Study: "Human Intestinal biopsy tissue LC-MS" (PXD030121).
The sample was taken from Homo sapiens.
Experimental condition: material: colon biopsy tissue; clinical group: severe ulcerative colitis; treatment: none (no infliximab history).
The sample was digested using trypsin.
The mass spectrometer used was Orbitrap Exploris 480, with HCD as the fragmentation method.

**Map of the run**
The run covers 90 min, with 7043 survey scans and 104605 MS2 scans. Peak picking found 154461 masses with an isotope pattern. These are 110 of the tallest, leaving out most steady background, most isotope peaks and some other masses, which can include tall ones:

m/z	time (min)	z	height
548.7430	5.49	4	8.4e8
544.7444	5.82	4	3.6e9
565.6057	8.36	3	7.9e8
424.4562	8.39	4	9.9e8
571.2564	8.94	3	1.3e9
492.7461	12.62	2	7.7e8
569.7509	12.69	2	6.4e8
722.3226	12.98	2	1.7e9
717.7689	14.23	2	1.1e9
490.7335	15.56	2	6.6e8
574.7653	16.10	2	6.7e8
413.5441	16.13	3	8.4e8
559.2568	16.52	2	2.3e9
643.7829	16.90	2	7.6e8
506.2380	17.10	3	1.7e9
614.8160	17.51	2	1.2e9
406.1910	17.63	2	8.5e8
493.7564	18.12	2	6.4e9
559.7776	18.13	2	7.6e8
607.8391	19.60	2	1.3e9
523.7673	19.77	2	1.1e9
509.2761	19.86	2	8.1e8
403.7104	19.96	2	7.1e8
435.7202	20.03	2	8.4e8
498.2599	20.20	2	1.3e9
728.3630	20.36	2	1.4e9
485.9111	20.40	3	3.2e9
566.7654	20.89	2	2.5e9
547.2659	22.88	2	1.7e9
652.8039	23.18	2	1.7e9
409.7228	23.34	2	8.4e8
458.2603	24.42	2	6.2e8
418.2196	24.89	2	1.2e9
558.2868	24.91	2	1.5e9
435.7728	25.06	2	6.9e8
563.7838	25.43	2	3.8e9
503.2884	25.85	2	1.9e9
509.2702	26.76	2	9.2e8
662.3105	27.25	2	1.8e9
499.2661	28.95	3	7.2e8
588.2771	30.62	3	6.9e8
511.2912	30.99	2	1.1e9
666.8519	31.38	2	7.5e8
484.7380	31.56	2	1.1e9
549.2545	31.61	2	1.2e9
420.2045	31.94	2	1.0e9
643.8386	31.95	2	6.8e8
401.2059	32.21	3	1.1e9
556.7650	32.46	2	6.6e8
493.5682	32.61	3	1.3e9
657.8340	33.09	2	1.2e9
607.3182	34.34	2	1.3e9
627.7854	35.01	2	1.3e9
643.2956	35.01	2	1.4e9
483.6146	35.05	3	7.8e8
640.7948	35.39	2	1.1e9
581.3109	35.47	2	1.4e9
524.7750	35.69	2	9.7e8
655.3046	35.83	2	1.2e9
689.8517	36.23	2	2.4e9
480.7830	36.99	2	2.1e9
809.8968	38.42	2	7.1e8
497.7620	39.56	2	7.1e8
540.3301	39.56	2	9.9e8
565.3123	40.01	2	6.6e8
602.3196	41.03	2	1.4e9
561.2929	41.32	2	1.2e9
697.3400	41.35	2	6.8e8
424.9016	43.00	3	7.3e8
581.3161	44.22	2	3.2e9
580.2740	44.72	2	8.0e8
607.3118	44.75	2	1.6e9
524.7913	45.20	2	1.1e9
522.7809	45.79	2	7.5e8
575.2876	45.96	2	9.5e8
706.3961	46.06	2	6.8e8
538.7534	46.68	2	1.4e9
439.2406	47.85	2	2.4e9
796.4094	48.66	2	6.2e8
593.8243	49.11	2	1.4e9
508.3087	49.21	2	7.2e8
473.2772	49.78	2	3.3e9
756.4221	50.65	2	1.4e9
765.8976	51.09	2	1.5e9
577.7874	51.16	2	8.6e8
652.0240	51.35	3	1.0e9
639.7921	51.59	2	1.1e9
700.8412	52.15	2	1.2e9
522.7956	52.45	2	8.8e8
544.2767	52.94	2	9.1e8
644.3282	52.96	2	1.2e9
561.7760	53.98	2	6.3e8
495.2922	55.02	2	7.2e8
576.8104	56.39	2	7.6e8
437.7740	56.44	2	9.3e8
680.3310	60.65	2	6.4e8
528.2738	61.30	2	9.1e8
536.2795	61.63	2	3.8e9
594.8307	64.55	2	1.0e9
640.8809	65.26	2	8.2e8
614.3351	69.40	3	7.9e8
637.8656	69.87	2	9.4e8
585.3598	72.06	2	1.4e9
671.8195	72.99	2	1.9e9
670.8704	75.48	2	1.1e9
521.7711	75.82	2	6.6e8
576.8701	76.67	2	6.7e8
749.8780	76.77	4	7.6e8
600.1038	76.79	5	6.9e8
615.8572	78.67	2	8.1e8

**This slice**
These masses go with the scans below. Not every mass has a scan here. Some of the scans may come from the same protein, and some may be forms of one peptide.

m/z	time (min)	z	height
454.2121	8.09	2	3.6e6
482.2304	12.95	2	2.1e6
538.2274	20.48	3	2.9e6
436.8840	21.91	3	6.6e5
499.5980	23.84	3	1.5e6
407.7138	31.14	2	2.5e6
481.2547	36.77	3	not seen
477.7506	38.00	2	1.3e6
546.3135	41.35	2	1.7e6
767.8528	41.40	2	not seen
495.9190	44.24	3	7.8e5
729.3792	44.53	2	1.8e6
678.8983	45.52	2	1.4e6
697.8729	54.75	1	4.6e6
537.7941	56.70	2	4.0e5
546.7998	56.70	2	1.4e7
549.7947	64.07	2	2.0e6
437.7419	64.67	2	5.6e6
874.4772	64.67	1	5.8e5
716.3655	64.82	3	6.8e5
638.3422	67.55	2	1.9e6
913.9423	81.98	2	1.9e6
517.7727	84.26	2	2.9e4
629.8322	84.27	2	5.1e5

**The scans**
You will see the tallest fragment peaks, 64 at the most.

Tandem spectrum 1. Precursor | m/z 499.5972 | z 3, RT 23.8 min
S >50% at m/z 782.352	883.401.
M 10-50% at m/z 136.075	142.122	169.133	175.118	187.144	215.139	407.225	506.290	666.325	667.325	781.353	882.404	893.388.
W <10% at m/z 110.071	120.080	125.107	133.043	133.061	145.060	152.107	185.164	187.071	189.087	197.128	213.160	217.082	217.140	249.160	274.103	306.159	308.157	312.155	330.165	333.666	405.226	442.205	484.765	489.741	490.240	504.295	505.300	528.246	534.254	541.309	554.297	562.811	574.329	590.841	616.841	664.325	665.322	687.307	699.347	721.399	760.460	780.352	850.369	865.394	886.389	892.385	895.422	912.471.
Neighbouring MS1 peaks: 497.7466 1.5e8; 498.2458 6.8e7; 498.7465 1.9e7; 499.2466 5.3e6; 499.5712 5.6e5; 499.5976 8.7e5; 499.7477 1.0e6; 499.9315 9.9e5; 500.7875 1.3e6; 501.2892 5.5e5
Peptide: SGEVLVNVK[Carbamyl]EHSR - 0.40 or another sequence or form - 0.60
Assigned peaks: immonium H (110.071) | b2 (145.060) | y1 (175.118) | b3 (274.103) | y4 (528.246) | y9-17^2 (554.297) | y9^2 (562.811) | y5 (699.347) | y7 (912.471)

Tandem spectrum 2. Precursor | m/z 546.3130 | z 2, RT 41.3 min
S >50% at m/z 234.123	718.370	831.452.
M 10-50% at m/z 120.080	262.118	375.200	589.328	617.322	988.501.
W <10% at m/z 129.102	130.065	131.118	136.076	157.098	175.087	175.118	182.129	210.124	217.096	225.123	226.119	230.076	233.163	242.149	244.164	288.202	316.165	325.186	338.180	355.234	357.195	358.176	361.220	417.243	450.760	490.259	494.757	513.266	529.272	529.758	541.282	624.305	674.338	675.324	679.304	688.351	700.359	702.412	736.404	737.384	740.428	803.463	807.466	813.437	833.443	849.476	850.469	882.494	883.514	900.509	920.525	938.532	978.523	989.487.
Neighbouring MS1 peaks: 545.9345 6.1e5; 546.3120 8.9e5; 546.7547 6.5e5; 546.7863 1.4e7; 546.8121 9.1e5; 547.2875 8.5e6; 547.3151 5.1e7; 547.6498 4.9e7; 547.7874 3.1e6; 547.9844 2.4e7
Peptide: LQLIK[Carbamyl]DYR - 0.35 or another sequence or form - 0.65
Assigned peaks: immonium Y (136.076) | y1 (175.118) | b2-17 (225.123) | b2 (242.149) | y2 (338.180) | b3 (355.234) | y4 (624.305) | y5 (737.384) | y6-17 (833.443) | y6 (850.469) | y7 (978.523)

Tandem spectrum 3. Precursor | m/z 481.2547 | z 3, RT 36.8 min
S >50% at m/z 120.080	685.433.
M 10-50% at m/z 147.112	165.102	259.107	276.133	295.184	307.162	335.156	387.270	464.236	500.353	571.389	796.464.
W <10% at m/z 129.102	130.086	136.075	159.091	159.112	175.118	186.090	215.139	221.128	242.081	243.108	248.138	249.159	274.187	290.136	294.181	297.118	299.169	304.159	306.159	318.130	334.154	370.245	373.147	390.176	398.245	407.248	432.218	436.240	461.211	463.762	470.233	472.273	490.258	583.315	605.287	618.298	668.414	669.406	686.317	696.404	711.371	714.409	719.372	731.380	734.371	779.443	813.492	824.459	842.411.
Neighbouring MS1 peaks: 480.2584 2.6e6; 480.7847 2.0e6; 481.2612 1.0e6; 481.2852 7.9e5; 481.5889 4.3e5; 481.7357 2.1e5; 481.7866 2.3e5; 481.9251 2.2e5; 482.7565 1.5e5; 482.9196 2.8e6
Peptide: RPDTLQLWQER - 0.90
Assigned peaks: immonium W (159.091) | y1 (175.118) | y2 (304.159) | y3 (432.218) | b4 (470.233) | b5 (583.315) | y4 (618.298) | b6 (711.371) | y5 (731.380) | a7 (796.464) | b7 (824.459) | y6-17 (842.411)
Likely co-fragmented peptide: FQNALLVR, charge 2, m/z 480.78; its peaks: y2 (274.187) | b2 (276.133) | y3 (387.270) | b3 (390.176) | b4 (461.211) | y4 (500.353) | y5 (571.389) | y6 (685.433) | y7 (813.492)

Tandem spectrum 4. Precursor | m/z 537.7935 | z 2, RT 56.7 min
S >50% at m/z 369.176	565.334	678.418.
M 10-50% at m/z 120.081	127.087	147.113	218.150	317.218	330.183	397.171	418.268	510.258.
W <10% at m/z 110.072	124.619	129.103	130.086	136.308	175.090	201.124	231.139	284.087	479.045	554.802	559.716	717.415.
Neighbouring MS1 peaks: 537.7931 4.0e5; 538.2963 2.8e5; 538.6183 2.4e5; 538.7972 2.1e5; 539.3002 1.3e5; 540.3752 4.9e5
Peptide: [Glu->pyro-Glu]-EGDLLFTVAK - 0.75 or another sequence or form - 0.25
Assigned peaks: immonium F (120.081) | y1-18 (129.103) | y1-17 (130.086) | y1 (147.113) | y2-17 (201.124) | y2 (218.150) | b3 (284.087) | y3 (317.218) | a4 (369.176) | b4 (397.171) | y4 (418.268) | b5 (510.258) | y5 (565.334) | y6 (678.418)

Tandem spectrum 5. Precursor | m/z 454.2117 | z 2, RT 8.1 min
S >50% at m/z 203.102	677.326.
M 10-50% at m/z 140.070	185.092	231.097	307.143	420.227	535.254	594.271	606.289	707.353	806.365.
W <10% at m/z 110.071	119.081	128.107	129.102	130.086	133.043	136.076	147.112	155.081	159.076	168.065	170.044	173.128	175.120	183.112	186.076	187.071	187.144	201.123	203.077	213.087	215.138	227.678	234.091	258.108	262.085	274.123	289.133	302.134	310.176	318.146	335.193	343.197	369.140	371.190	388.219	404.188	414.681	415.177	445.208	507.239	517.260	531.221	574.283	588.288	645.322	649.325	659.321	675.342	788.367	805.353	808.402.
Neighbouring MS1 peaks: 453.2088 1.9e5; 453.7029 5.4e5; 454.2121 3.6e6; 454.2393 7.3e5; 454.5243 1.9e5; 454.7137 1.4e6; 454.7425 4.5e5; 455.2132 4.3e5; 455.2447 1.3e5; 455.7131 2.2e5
Peptide: TEAADLC[Carbamidomethyl]K - 0.99
Assigned peaks: y1-18 (129.102) | y1-17 (130.086) | immonium C(cam) (133.043) | y1 (147.112) | internal-AD-28 (159.076) | internal-AD (187.071) | a2 (203.102) | b2-18 (213.087) | b2 (231.097) | internal-AAD (258.108) | internal-LC[Carbamidomethyl] (274.123) | y2-18 (289.133) | b3 (302.134) | y2 (307.143) | internal-AADL (371.190) | y3 (420.227) | precursor-18^2 (445.208) | y4 (535.254) | y5 (606.289) | y6-18 (659.321) | y6 (677.326) | y7 (806.365)

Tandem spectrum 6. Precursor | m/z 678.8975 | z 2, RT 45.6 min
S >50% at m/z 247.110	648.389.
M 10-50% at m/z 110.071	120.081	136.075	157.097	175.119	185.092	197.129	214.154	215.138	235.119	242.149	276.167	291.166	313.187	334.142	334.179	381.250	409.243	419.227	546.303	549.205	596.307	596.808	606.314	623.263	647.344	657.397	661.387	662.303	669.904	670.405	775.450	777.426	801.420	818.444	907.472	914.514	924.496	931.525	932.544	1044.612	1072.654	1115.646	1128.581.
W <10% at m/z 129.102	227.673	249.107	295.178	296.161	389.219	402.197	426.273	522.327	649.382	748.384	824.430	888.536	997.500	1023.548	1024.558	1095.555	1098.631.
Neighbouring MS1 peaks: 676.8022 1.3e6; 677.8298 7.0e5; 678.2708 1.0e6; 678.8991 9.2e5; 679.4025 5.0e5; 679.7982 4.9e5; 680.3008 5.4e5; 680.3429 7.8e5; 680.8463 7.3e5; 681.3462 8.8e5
Peptide: QLALLK[Carbamyl]TNSAVR - 0.90
Assigned peaks: y1 (175.119) | a2 (214.154) | b2 (242.149) | b3-18 (295.178) | b3-17 (296.161) | b3 (313.187) | b4-17 (409.243) | b4 (426.273) | b5-17 (522.327) | y5 (546.303) | y6 (647.344) | precursor-18^2 (669.904) | precursor-18^2 iso1 (670.405) | y7-17 (801.420) | y7 (818.444) | y8-17 (914.514) | y8 (931.525) | y9 (1044.612) | y10-17 (1098.631) | y10 (1115.646)

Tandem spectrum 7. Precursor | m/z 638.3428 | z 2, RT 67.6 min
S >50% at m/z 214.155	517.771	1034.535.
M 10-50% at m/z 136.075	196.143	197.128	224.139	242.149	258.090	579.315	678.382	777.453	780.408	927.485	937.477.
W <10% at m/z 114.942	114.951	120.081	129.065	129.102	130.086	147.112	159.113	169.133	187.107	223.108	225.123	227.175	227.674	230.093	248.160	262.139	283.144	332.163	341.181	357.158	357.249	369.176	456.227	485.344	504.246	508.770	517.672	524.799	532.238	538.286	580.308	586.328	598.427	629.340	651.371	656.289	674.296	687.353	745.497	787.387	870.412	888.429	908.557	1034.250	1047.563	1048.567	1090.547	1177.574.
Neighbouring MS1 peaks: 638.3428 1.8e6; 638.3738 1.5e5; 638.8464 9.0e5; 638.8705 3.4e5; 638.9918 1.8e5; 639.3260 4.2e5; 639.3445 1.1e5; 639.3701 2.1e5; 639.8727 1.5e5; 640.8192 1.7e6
Peptide: QIPC[Carbamidomethyl]VVSMLTK - 0.99
Assigned peaks: y1-18 (129.102) | y1-17 (130.086) | y1 (147.112) | internal-VS-28 (159.113) | internal-VS (187.107) | a2 (214.155) | b2-18 (224.139) | b2-17 (225.123) | internal-PC[Carbamidomethyl]-28 (230.093) | b2 (242.149) | y2 (248.160) | internal-PC[Carbamidomethyl] (258.090) | internal-SML (332.163) | internal-PC[Carbamidomethyl]V (357.158) | internal-PC[Carbamidomethyl]VV (456.227) | y9-18^2 (508.770) | y9^2 (517.771) | y5 (579.315) | precursor-18^2 (629.340) | internal-PC[Carbamidomethyl]VVSM (674.296) | y6 (678.382) | y7 (777.453) | y8 (937.477) | y9 (1034.535)

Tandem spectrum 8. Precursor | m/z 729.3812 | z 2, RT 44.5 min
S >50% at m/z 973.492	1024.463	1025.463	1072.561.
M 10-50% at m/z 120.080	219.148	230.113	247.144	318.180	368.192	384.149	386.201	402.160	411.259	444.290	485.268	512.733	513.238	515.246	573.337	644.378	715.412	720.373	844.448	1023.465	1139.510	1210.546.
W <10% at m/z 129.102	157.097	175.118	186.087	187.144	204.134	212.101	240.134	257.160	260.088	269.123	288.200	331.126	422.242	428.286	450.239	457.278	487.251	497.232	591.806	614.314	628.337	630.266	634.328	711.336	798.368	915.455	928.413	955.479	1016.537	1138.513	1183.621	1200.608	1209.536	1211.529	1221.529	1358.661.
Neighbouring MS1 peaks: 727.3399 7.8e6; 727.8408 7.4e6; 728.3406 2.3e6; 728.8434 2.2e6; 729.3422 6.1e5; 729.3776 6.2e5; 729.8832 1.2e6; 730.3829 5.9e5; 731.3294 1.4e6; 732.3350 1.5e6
Peptide: VGTQVEEAAEGVLR - 0.99
Assigned peaks: a2 (129.102) | b2 (157.097) | y1 (175.118) | internal-TQ-18 (212.101) | internal-TQ (230.113) | b3-18 (240.134) | y2 (288.200) | b4-18 (368.192) | b4 (386.201) | y4 (444.290) | a5 (457.278) | b5 (485.268) | y9^2 (487.251) | y5 (573.337) | y11-18^2 (591.806) | b6 (614.314) | y6 (644.378) | y7 (715.412) | precursor-18^2 (720.373) | y8 (844.448) | y9-18 (955.479) | y9 (973.492) | y10 (1072.561) | y11 (1200.608)

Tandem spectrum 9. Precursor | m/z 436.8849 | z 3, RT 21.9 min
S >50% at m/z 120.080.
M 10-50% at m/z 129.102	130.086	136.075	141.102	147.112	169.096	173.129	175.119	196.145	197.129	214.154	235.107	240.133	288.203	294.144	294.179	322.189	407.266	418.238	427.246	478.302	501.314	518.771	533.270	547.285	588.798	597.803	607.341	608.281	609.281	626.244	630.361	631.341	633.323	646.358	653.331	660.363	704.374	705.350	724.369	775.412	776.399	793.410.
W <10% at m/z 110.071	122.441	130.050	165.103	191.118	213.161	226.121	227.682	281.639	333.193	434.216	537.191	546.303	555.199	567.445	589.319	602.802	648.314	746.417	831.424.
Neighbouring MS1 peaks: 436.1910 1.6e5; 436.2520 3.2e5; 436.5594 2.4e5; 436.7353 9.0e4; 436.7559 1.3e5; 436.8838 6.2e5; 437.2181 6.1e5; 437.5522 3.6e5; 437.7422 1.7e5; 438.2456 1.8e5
Peptide: NGTDKDAEALFK - 0.99
Assigned peaks: immonium F (120.080) | y1-18 (129.102) | y1-17 (130.086) | y1 (147.112) | y2 (294.179) | y3 (407.266) | y4 (478.302) | y9^2 (518.771) | y11-18^2 (588.798) | y11^2 (597.803) | y5 (607.341) | y6-18 (660.363) | y7-18 (775.412) | y7 (793.410)

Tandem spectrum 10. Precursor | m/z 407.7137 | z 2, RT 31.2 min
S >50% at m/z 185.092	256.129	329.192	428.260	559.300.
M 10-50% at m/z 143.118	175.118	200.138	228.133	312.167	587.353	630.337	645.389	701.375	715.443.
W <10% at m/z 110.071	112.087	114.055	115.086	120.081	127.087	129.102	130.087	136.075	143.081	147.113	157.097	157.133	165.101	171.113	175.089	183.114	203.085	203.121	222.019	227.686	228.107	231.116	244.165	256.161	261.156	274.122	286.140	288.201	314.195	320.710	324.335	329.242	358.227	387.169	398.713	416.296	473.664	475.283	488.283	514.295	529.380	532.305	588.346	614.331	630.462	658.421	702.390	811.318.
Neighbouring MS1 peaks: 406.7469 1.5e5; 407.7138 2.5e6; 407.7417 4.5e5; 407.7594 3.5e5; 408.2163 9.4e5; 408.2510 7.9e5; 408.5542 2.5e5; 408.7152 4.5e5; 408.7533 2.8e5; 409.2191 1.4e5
Peptide: [Acetyl]-AAAMVPGR - 0.99
Assigned peaks: immonium R-17 (112.087) | b1 (114.055) | internal-AA-28 (115.086) | internal-AA (143.081) | a2 (157.097) | internal-AM-28 (175.089) | y1 (175.118) | b2 (185.092) | internal-AM (203.085) | internal-MV-28 (203.121) | a3 (228.133) | internal-MV (231.116) | b3 (256.129) | internal-AAM (274.122) | y3-17 (312.167) | y3 (329.192) | b4 (387.169) | precursor-18^2 (398.713) | y4 (428.260) | y5 (559.300) | y6 (630.337) | y7 (701.375)

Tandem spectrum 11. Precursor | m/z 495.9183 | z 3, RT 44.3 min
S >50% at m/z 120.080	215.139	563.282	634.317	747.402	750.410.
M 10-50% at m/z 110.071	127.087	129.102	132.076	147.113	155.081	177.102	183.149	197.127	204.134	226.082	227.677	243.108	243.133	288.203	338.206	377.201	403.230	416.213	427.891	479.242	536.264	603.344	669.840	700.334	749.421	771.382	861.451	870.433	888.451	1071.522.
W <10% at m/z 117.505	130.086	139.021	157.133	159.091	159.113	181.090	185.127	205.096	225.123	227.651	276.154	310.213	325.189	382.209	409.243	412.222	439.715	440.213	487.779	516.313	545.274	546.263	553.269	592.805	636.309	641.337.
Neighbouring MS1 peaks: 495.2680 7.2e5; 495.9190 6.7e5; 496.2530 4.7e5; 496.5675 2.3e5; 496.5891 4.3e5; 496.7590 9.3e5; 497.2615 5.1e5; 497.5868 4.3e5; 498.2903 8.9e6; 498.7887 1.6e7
Peptide: FGPINSVAFHPDGK - 0.99
Assigned peaks: immonium H (110.071) | immonium F (120.080) | y1-18 (129.102) | y1-17 (130.086) | y1 (147.113) | a2 (177.102) | y2 (204.134) | b2 (205.096) | internal-PIN (325.189) | internal-GPIN (382.209) | y4 (416.213) | y12^3 (427.891) | y9^2 (479.242) | y10^2 (536.264) | y5 (553.269) | y11^2 (592.805) | y12^2 (641.337) | y13^2 (669.840) | y6 (700.334) | y7 (771.382) | y8 (870.433) | y10 (1071.522)

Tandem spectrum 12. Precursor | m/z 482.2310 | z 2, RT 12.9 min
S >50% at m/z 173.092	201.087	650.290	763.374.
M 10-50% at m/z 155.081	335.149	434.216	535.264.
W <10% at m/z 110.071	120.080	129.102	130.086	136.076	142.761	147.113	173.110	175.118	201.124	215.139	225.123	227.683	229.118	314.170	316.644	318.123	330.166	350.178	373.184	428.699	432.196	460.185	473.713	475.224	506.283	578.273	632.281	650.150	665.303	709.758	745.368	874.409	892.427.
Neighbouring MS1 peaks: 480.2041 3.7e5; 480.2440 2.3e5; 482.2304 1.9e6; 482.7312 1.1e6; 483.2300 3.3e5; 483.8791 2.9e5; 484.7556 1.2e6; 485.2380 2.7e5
Peptide: AELDTVC[Carbamidomethyl]R - 0.99
Assigned peaks: a2 (173.092) | y1 (175.118) | b2 (201.087) | internal-TV (201.124) | internal-LD (229.118) | b3 (314.170) | y5-18^2 (316.644) | y2-17 (318.123) | internal-LDT (330.166) | y2 (335.149) | y6-18^2 (373.184) | y3 (434.216) | precursor-17^2 (473.713) | y4 (535.264) | y5-18 (632.281) | y5 (650.290) | y6-18 (745.368) | y6 (763.374) | y7-18 (874.409)

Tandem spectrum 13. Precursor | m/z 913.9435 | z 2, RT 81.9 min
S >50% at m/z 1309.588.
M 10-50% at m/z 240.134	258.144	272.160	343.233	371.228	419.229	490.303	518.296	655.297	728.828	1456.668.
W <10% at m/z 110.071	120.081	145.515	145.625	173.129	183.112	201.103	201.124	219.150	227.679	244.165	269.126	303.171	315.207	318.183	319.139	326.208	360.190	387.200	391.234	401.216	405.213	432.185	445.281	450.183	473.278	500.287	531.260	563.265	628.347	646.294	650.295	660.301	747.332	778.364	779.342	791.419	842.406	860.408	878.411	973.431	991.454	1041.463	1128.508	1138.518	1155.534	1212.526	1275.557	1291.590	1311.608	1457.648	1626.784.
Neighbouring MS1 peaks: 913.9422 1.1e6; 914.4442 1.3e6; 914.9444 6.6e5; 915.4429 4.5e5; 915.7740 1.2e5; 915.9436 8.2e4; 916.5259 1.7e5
Peptide: VTGLFPGNYVESIMHY - 0.99
Assigned peaks: immonium H (110.071) | immonium F (120.081) | a2 (173.129) | b2-18 (183.112) | b2 (201.124) | b3-18 (240.134) | b3 (258.144) | internal-PGN (269.126) | internal-TGL (272.160) | internal-GLF (318.183) | y2 (319.139) | a4 (343.233) | b4 (371.228) | internal-TGLF (419.229) | internal-PGNY (432.185) | y3 (450.183) | a5 (490.303) | b5-18 (500.287) | b5 (518.296) | y4 (563.265) | y11-18^2 (646.294) | y5 (650.295) | y11^2 (655.297) | internal-PGNYVE (660.301) | y12^2 (728.828) | y6 (779.342) | y7-18 (860.408) | y7 (878.411) | y8 (1041.463) | y9 (1155.534) | y10 (1212.526) | y11-18 (1291.590) | y11 (1309.588) | y12 (1456.668) | y14 (1626.784)

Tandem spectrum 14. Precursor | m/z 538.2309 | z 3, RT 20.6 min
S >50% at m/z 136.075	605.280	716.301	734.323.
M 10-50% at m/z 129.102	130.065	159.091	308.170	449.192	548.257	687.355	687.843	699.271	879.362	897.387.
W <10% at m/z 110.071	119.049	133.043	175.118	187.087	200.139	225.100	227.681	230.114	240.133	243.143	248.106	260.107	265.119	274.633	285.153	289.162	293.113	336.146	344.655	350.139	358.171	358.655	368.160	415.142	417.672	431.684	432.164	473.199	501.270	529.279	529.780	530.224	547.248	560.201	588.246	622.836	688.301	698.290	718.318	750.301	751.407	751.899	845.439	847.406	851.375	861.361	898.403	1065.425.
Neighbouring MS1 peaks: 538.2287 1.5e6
Peptide: KNDDGWYEGVC[Carbamidomethyl]NR - 0.99
Assigned peaks: immonium C(cam) (133.043) | immonium Y (136.075) | immonium W (159.091) | y1 (175.118) | y3^2 (225.100) | b2 (243.143) | internal-VC[Carbamidomethyl] (260.107) | internal-YE-28 (265.119) | y4^2 (274.633) | y2 (289.162) | internal-YE (293.113) | b6-17^2 (350.139) | b3 (358.171) | b6^2 (358.655) | y3-17 (432.164) | y3 (449.192) | b4 (473.199) | b5 (530.224) | y4 (548.257) | y5 (605.280) | a6 (688.301) | b6-18 (698.290) | b6-17 (699.271) | b6 (716.301) | y6 (734.323) | b7-18 (861.361) | b7 (879.362) | y7 (897.387) | b9 (1065.425)

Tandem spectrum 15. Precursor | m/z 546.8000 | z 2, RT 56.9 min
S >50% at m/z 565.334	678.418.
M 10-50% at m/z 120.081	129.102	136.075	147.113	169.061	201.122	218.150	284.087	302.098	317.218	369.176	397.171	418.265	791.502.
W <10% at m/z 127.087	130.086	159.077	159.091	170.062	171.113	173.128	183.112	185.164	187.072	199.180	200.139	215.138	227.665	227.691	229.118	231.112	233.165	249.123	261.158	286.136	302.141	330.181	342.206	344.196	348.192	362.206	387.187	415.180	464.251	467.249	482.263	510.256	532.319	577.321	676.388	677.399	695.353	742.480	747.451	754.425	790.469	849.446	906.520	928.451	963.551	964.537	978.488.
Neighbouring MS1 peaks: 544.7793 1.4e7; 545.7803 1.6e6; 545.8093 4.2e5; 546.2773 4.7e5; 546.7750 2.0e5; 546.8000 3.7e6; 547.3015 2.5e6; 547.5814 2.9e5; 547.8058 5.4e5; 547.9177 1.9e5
Peptide: EGDLLFTVAK - 0.99
Assigned peaks: immonium F (120.081) | y1-18 (129.102) | y1-17 (130.086) | y1 (147.113) | a2 (159.077) | b2-18 (169.061) | internal-VA (171.113) | b2 (187.072) | y2-18 (200.139) | y2-17 (201.122) | y2 (218.150) | internal-DL (229.118) | internal-FT-18 (231.112) | internal-LF-28 (233.165) | internal-FT (249.123) | internal-LF (261.158) | b3-18 (284.087) | b3 (302.098) | y3 (317.218) | internal-FTV-18 (330.181) | internal-LFT-18 (344.196) | internal-FTV (348.192) | internal-LFT (362.206) | a4 (387.187) | b4-18 (397.171) | b4 (415.180) | y4 (418.265) | b5-18 (510.256) | y5 (565.334) | y6 (678.418) | y7 (791.502) | y8 (906.520) | y9 (963.551)

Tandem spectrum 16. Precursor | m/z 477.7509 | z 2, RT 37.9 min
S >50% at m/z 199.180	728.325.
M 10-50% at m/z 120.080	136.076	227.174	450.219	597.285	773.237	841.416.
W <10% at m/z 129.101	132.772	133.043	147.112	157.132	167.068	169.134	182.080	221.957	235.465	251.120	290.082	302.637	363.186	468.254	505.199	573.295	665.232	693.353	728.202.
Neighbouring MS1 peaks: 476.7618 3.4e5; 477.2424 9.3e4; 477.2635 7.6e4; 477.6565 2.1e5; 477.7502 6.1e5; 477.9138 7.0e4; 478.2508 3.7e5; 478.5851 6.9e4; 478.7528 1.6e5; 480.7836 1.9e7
Peptide: IIMFSTDK - 0.99
Assigned peaks: immonium F (120.080) | y1-18 (129.101) | y1 (147.112) | a2 (199.180) | b2 (227.174) | y3 (363.186) | y4 (450.219) | y5 (597.285) | b6 (693.353) | y6 (728.325) | y7 (841.416)

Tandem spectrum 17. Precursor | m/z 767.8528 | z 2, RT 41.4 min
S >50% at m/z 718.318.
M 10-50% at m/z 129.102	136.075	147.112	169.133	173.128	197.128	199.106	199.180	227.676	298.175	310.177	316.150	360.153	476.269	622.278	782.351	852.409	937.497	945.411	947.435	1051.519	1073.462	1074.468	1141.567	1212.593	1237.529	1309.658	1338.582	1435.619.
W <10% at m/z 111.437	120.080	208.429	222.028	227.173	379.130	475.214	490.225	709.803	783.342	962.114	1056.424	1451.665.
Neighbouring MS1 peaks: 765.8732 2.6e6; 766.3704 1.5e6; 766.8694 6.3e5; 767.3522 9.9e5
Peptide: VPTYQ[Deamidated]YNMNFEK - 0.85 or another sequence or form - 0.15
Assigned peaks: immonium F (120.080) | y1-18 (129.102) | immonium Y (136.075) | y1 (147.112) | a2 (169.133) | b2 (197.128) | internal-PT (199.106) | b3 (298.175) | y11-17^2 (709.803) | y11^2 (718.318) | y6 (782.351) | y7 (945.411) | y8 (1074.468) | y9 (1237.529) | y10 (1338.582) | y11 (1435.619)

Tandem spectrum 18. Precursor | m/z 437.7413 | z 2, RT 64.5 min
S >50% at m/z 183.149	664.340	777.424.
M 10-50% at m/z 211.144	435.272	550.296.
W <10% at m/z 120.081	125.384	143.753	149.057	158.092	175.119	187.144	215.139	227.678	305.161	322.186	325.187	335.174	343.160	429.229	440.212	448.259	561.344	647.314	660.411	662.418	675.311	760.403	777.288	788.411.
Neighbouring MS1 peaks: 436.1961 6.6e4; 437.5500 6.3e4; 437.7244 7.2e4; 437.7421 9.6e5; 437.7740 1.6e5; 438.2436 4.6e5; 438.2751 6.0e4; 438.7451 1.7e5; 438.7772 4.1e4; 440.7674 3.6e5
Peptide: PLNDLFR - 0.99
Assigned peaks: immonium F (120.081) | y1-17 (158.092) | y1 (175.119) | a2 (183.149) | b2 (211.144) | y2-17 (305.161) | y2 (322.186) | b3 (325.187) | internal-LND (343.160) | precursor-17^2 (429.229) | y3 (435.272) | b4 (440.212) | y4 (550.296) | y5-17 (647.314) | y5 (664.340) | y6-17 (760.403) | y6 (777.424)

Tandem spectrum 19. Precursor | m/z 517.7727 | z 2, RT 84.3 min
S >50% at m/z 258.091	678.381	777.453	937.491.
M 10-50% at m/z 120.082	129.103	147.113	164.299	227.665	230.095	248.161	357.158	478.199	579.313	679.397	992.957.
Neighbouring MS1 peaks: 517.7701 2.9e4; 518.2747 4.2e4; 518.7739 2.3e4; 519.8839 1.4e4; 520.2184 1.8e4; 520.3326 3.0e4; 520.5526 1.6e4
Relative to scan 7, the neutral mass is about 241.14 Da lighter. The peaks in common include that scan's y1, y2, y5, y6, y7 and y8.
Peptide: PC[Carbamidomethyl]VVSMLTK - 0.99
Assigned peaks: y1-18 (129.103) | y1 (147.113) | a2 (230.095) | y2 (248.161) | b2 (258.091) | b3 (357.158) | y5 (579.313) | y6 (678.381) | y7 (777.453) | y8 (937.491)

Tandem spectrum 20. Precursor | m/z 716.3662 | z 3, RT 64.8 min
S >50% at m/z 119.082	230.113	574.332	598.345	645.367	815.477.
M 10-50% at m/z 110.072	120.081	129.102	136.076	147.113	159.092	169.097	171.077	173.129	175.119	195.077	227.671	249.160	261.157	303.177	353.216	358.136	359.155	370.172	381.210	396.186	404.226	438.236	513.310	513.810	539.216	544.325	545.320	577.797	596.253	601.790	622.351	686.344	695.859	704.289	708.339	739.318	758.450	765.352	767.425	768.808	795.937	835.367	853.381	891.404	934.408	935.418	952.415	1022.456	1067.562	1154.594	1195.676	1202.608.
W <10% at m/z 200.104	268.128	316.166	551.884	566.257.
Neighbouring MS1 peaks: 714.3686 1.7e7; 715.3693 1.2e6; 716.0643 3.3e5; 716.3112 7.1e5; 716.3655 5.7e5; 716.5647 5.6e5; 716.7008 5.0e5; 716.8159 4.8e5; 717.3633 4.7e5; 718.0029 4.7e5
Peptide: not identified

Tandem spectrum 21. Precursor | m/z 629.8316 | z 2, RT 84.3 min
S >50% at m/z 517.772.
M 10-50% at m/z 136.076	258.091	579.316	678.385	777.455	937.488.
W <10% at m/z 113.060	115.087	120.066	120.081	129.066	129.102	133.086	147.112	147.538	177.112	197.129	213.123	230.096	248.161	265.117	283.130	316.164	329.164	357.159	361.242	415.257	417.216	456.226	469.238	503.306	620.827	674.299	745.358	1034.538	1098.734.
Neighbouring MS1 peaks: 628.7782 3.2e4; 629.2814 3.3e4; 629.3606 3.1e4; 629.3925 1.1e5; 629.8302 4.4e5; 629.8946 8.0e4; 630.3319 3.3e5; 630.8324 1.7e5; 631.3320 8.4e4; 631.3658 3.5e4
Compared with scan 7, this peptide measures about 17.02 Da lighter. The peaks in common include that scan's y1, y2, y5, y6, y7, y8, y9 and y9^2.
Peptide: [Gln->pyro-Glu]-QIPC[Carbamidomethyl]VVSMLTK - 0.99
Assigned peaks: y1-18 (129.102) | y1 (147.112) | a2 (197.129) | internal-PC[Carbamidomethyl]-28 (230.096) | y2 (248.161) | internal-PC[Carbamidomethyl] (258.091) | internal-PC[Carbamidomethyl]V (357.159) | y3 (361.242) | internal-VVSM (417.216) | internal-PC[Carbamidomethyl]VV (456.226) | y8^2 (469.238) | y9^2 (517.772) | y5 (579.316) | precursor-18^2 (620.827) | internal-PC[Carbamidomethyl]VVSM (674.299) | y6 (678.385) | y7 (777.455) | y8 (937.488) | y9 (1034.538)

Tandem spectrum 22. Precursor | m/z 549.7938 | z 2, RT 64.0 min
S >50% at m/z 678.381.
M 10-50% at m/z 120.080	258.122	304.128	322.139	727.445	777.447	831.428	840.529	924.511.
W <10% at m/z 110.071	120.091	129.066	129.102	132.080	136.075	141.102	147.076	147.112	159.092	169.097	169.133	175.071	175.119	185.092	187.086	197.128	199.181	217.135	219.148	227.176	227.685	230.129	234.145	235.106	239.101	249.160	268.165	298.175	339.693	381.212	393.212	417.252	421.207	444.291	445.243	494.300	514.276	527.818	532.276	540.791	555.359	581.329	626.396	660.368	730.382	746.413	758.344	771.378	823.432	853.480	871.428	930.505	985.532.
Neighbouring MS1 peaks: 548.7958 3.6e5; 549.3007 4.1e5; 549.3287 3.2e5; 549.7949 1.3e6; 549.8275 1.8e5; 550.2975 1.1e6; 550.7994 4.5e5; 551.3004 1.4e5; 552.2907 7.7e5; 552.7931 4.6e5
Peptide: SSFVPSLFSK - 0.99
Assigned peaks: immonium F (120.080) | y1-18 (129.102) | a2 (147.076) | y1 (147.112) | internal-VP-28 (169.133) | b2 (175.071) | internal-PS (185.092) | internal-VP (197.128) | y2 (234.145) | internal-SF (235.106) | internal-PSL (298.175) | b3-18 (304.128) | b3 (322.139) | y6^2 (339.693) | y3 (381.212) | a4 (393.212) | b4 (421.207) | internal-PSLF (445.243) | y4 (494.300) | internal-PSLFS (532.276) | precursor-18^2 (540.791) | y5 (581.329) | y6-18 (660.368) | y6 (678.381) | y7 (777.447) | y8 (924.511)
Likely co-fragmented peptide: AWITAPVALR, charge 2, m/z 549.33; its peaks: y1 (175.119) | b2 (258.122) | y5 (555.359) | y6 (626.396) | y7 (727.445) | y8 (840.529)

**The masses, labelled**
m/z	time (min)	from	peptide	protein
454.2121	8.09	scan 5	TEAADLC[Carbamidomethyl]K	CD44
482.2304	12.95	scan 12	AELDTVC[Carbamidomethyl]R	HLA-DQB1
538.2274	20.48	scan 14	KNDDGWYEGVC[Carbamidomethyl]NR	ABI1
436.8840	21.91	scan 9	NGTDKDAEALFK	CASP7
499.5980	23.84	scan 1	SGEVLVNVK[Carbamyl]EHSR (only a guess)	EIF3I, if the peptide is right
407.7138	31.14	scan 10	[Acetyl]-AAAMVPGR	DNPH1
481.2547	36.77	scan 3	RPDTLQLWQER	LRCH4
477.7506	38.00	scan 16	IIMFSTDK	EIF3I
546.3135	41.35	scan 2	LQLIK[Carbamyl]DYR (only a guess)	YWHAQ, if the peptide is right
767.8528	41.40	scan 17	VPTYQ[Deamidated]YNMNFEK	CASP7
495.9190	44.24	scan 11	FGPINSVAFHPDGK	EIF3I
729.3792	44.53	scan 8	VGTQVEEAAEGVLR	TRIM56
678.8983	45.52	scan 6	QLALLK[Carbamyl]TNSAVR	EIF3I
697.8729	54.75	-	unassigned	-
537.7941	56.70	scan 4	[Glu->pyro-Glu]-EGDLLFTVAK (uncertain)	EIF3I, if the peptide is right
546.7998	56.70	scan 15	EGDLLFTVAK	EIF3I
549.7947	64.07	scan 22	SSFVPSLFSK	CASP7
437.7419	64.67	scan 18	PLNDLFR	LAMP2
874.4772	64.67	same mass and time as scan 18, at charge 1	PLNDLFR	LAMP2
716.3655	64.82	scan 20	unassigned	-
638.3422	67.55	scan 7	QIPC[Carbamidomethyl]VVSMLTK	CASP7
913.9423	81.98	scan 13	VTGLFPGNYVESIMHY	ABI1 (or a close relative)
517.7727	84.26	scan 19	PC[Carbamidomethyl]VVSMLTK	CASP7
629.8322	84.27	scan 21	[Gln->pyro-Glu]-QIPC[Carbamidomethyl]VVSMLTK	CASP7

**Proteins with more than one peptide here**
- Scans 6, 11, 15 and 16: 4 peptides of Eukaryotic translation initiation factor 3 subunit I (EIF3I, Q13347). These scans cover residues 21-30, 86-97, 107-114 and 285-298 of its 325 residues. Scans 1 and 4 may belong here too.
- Scans 7, 9, 17, 19, 21 and 22: 5 peptides of Caspase-7 (CASP7, P55210). These scans cover residues 29-38, 55-66, 88-99 and 287-297 of its 303 residues.
- Scans 13 and 14: 2 peptides of Abl interactor 1 (ABI1, Q8IZP0). These scans cover residues 478-506 of its 508 residues. 1 of the peptides could also come from a close relative.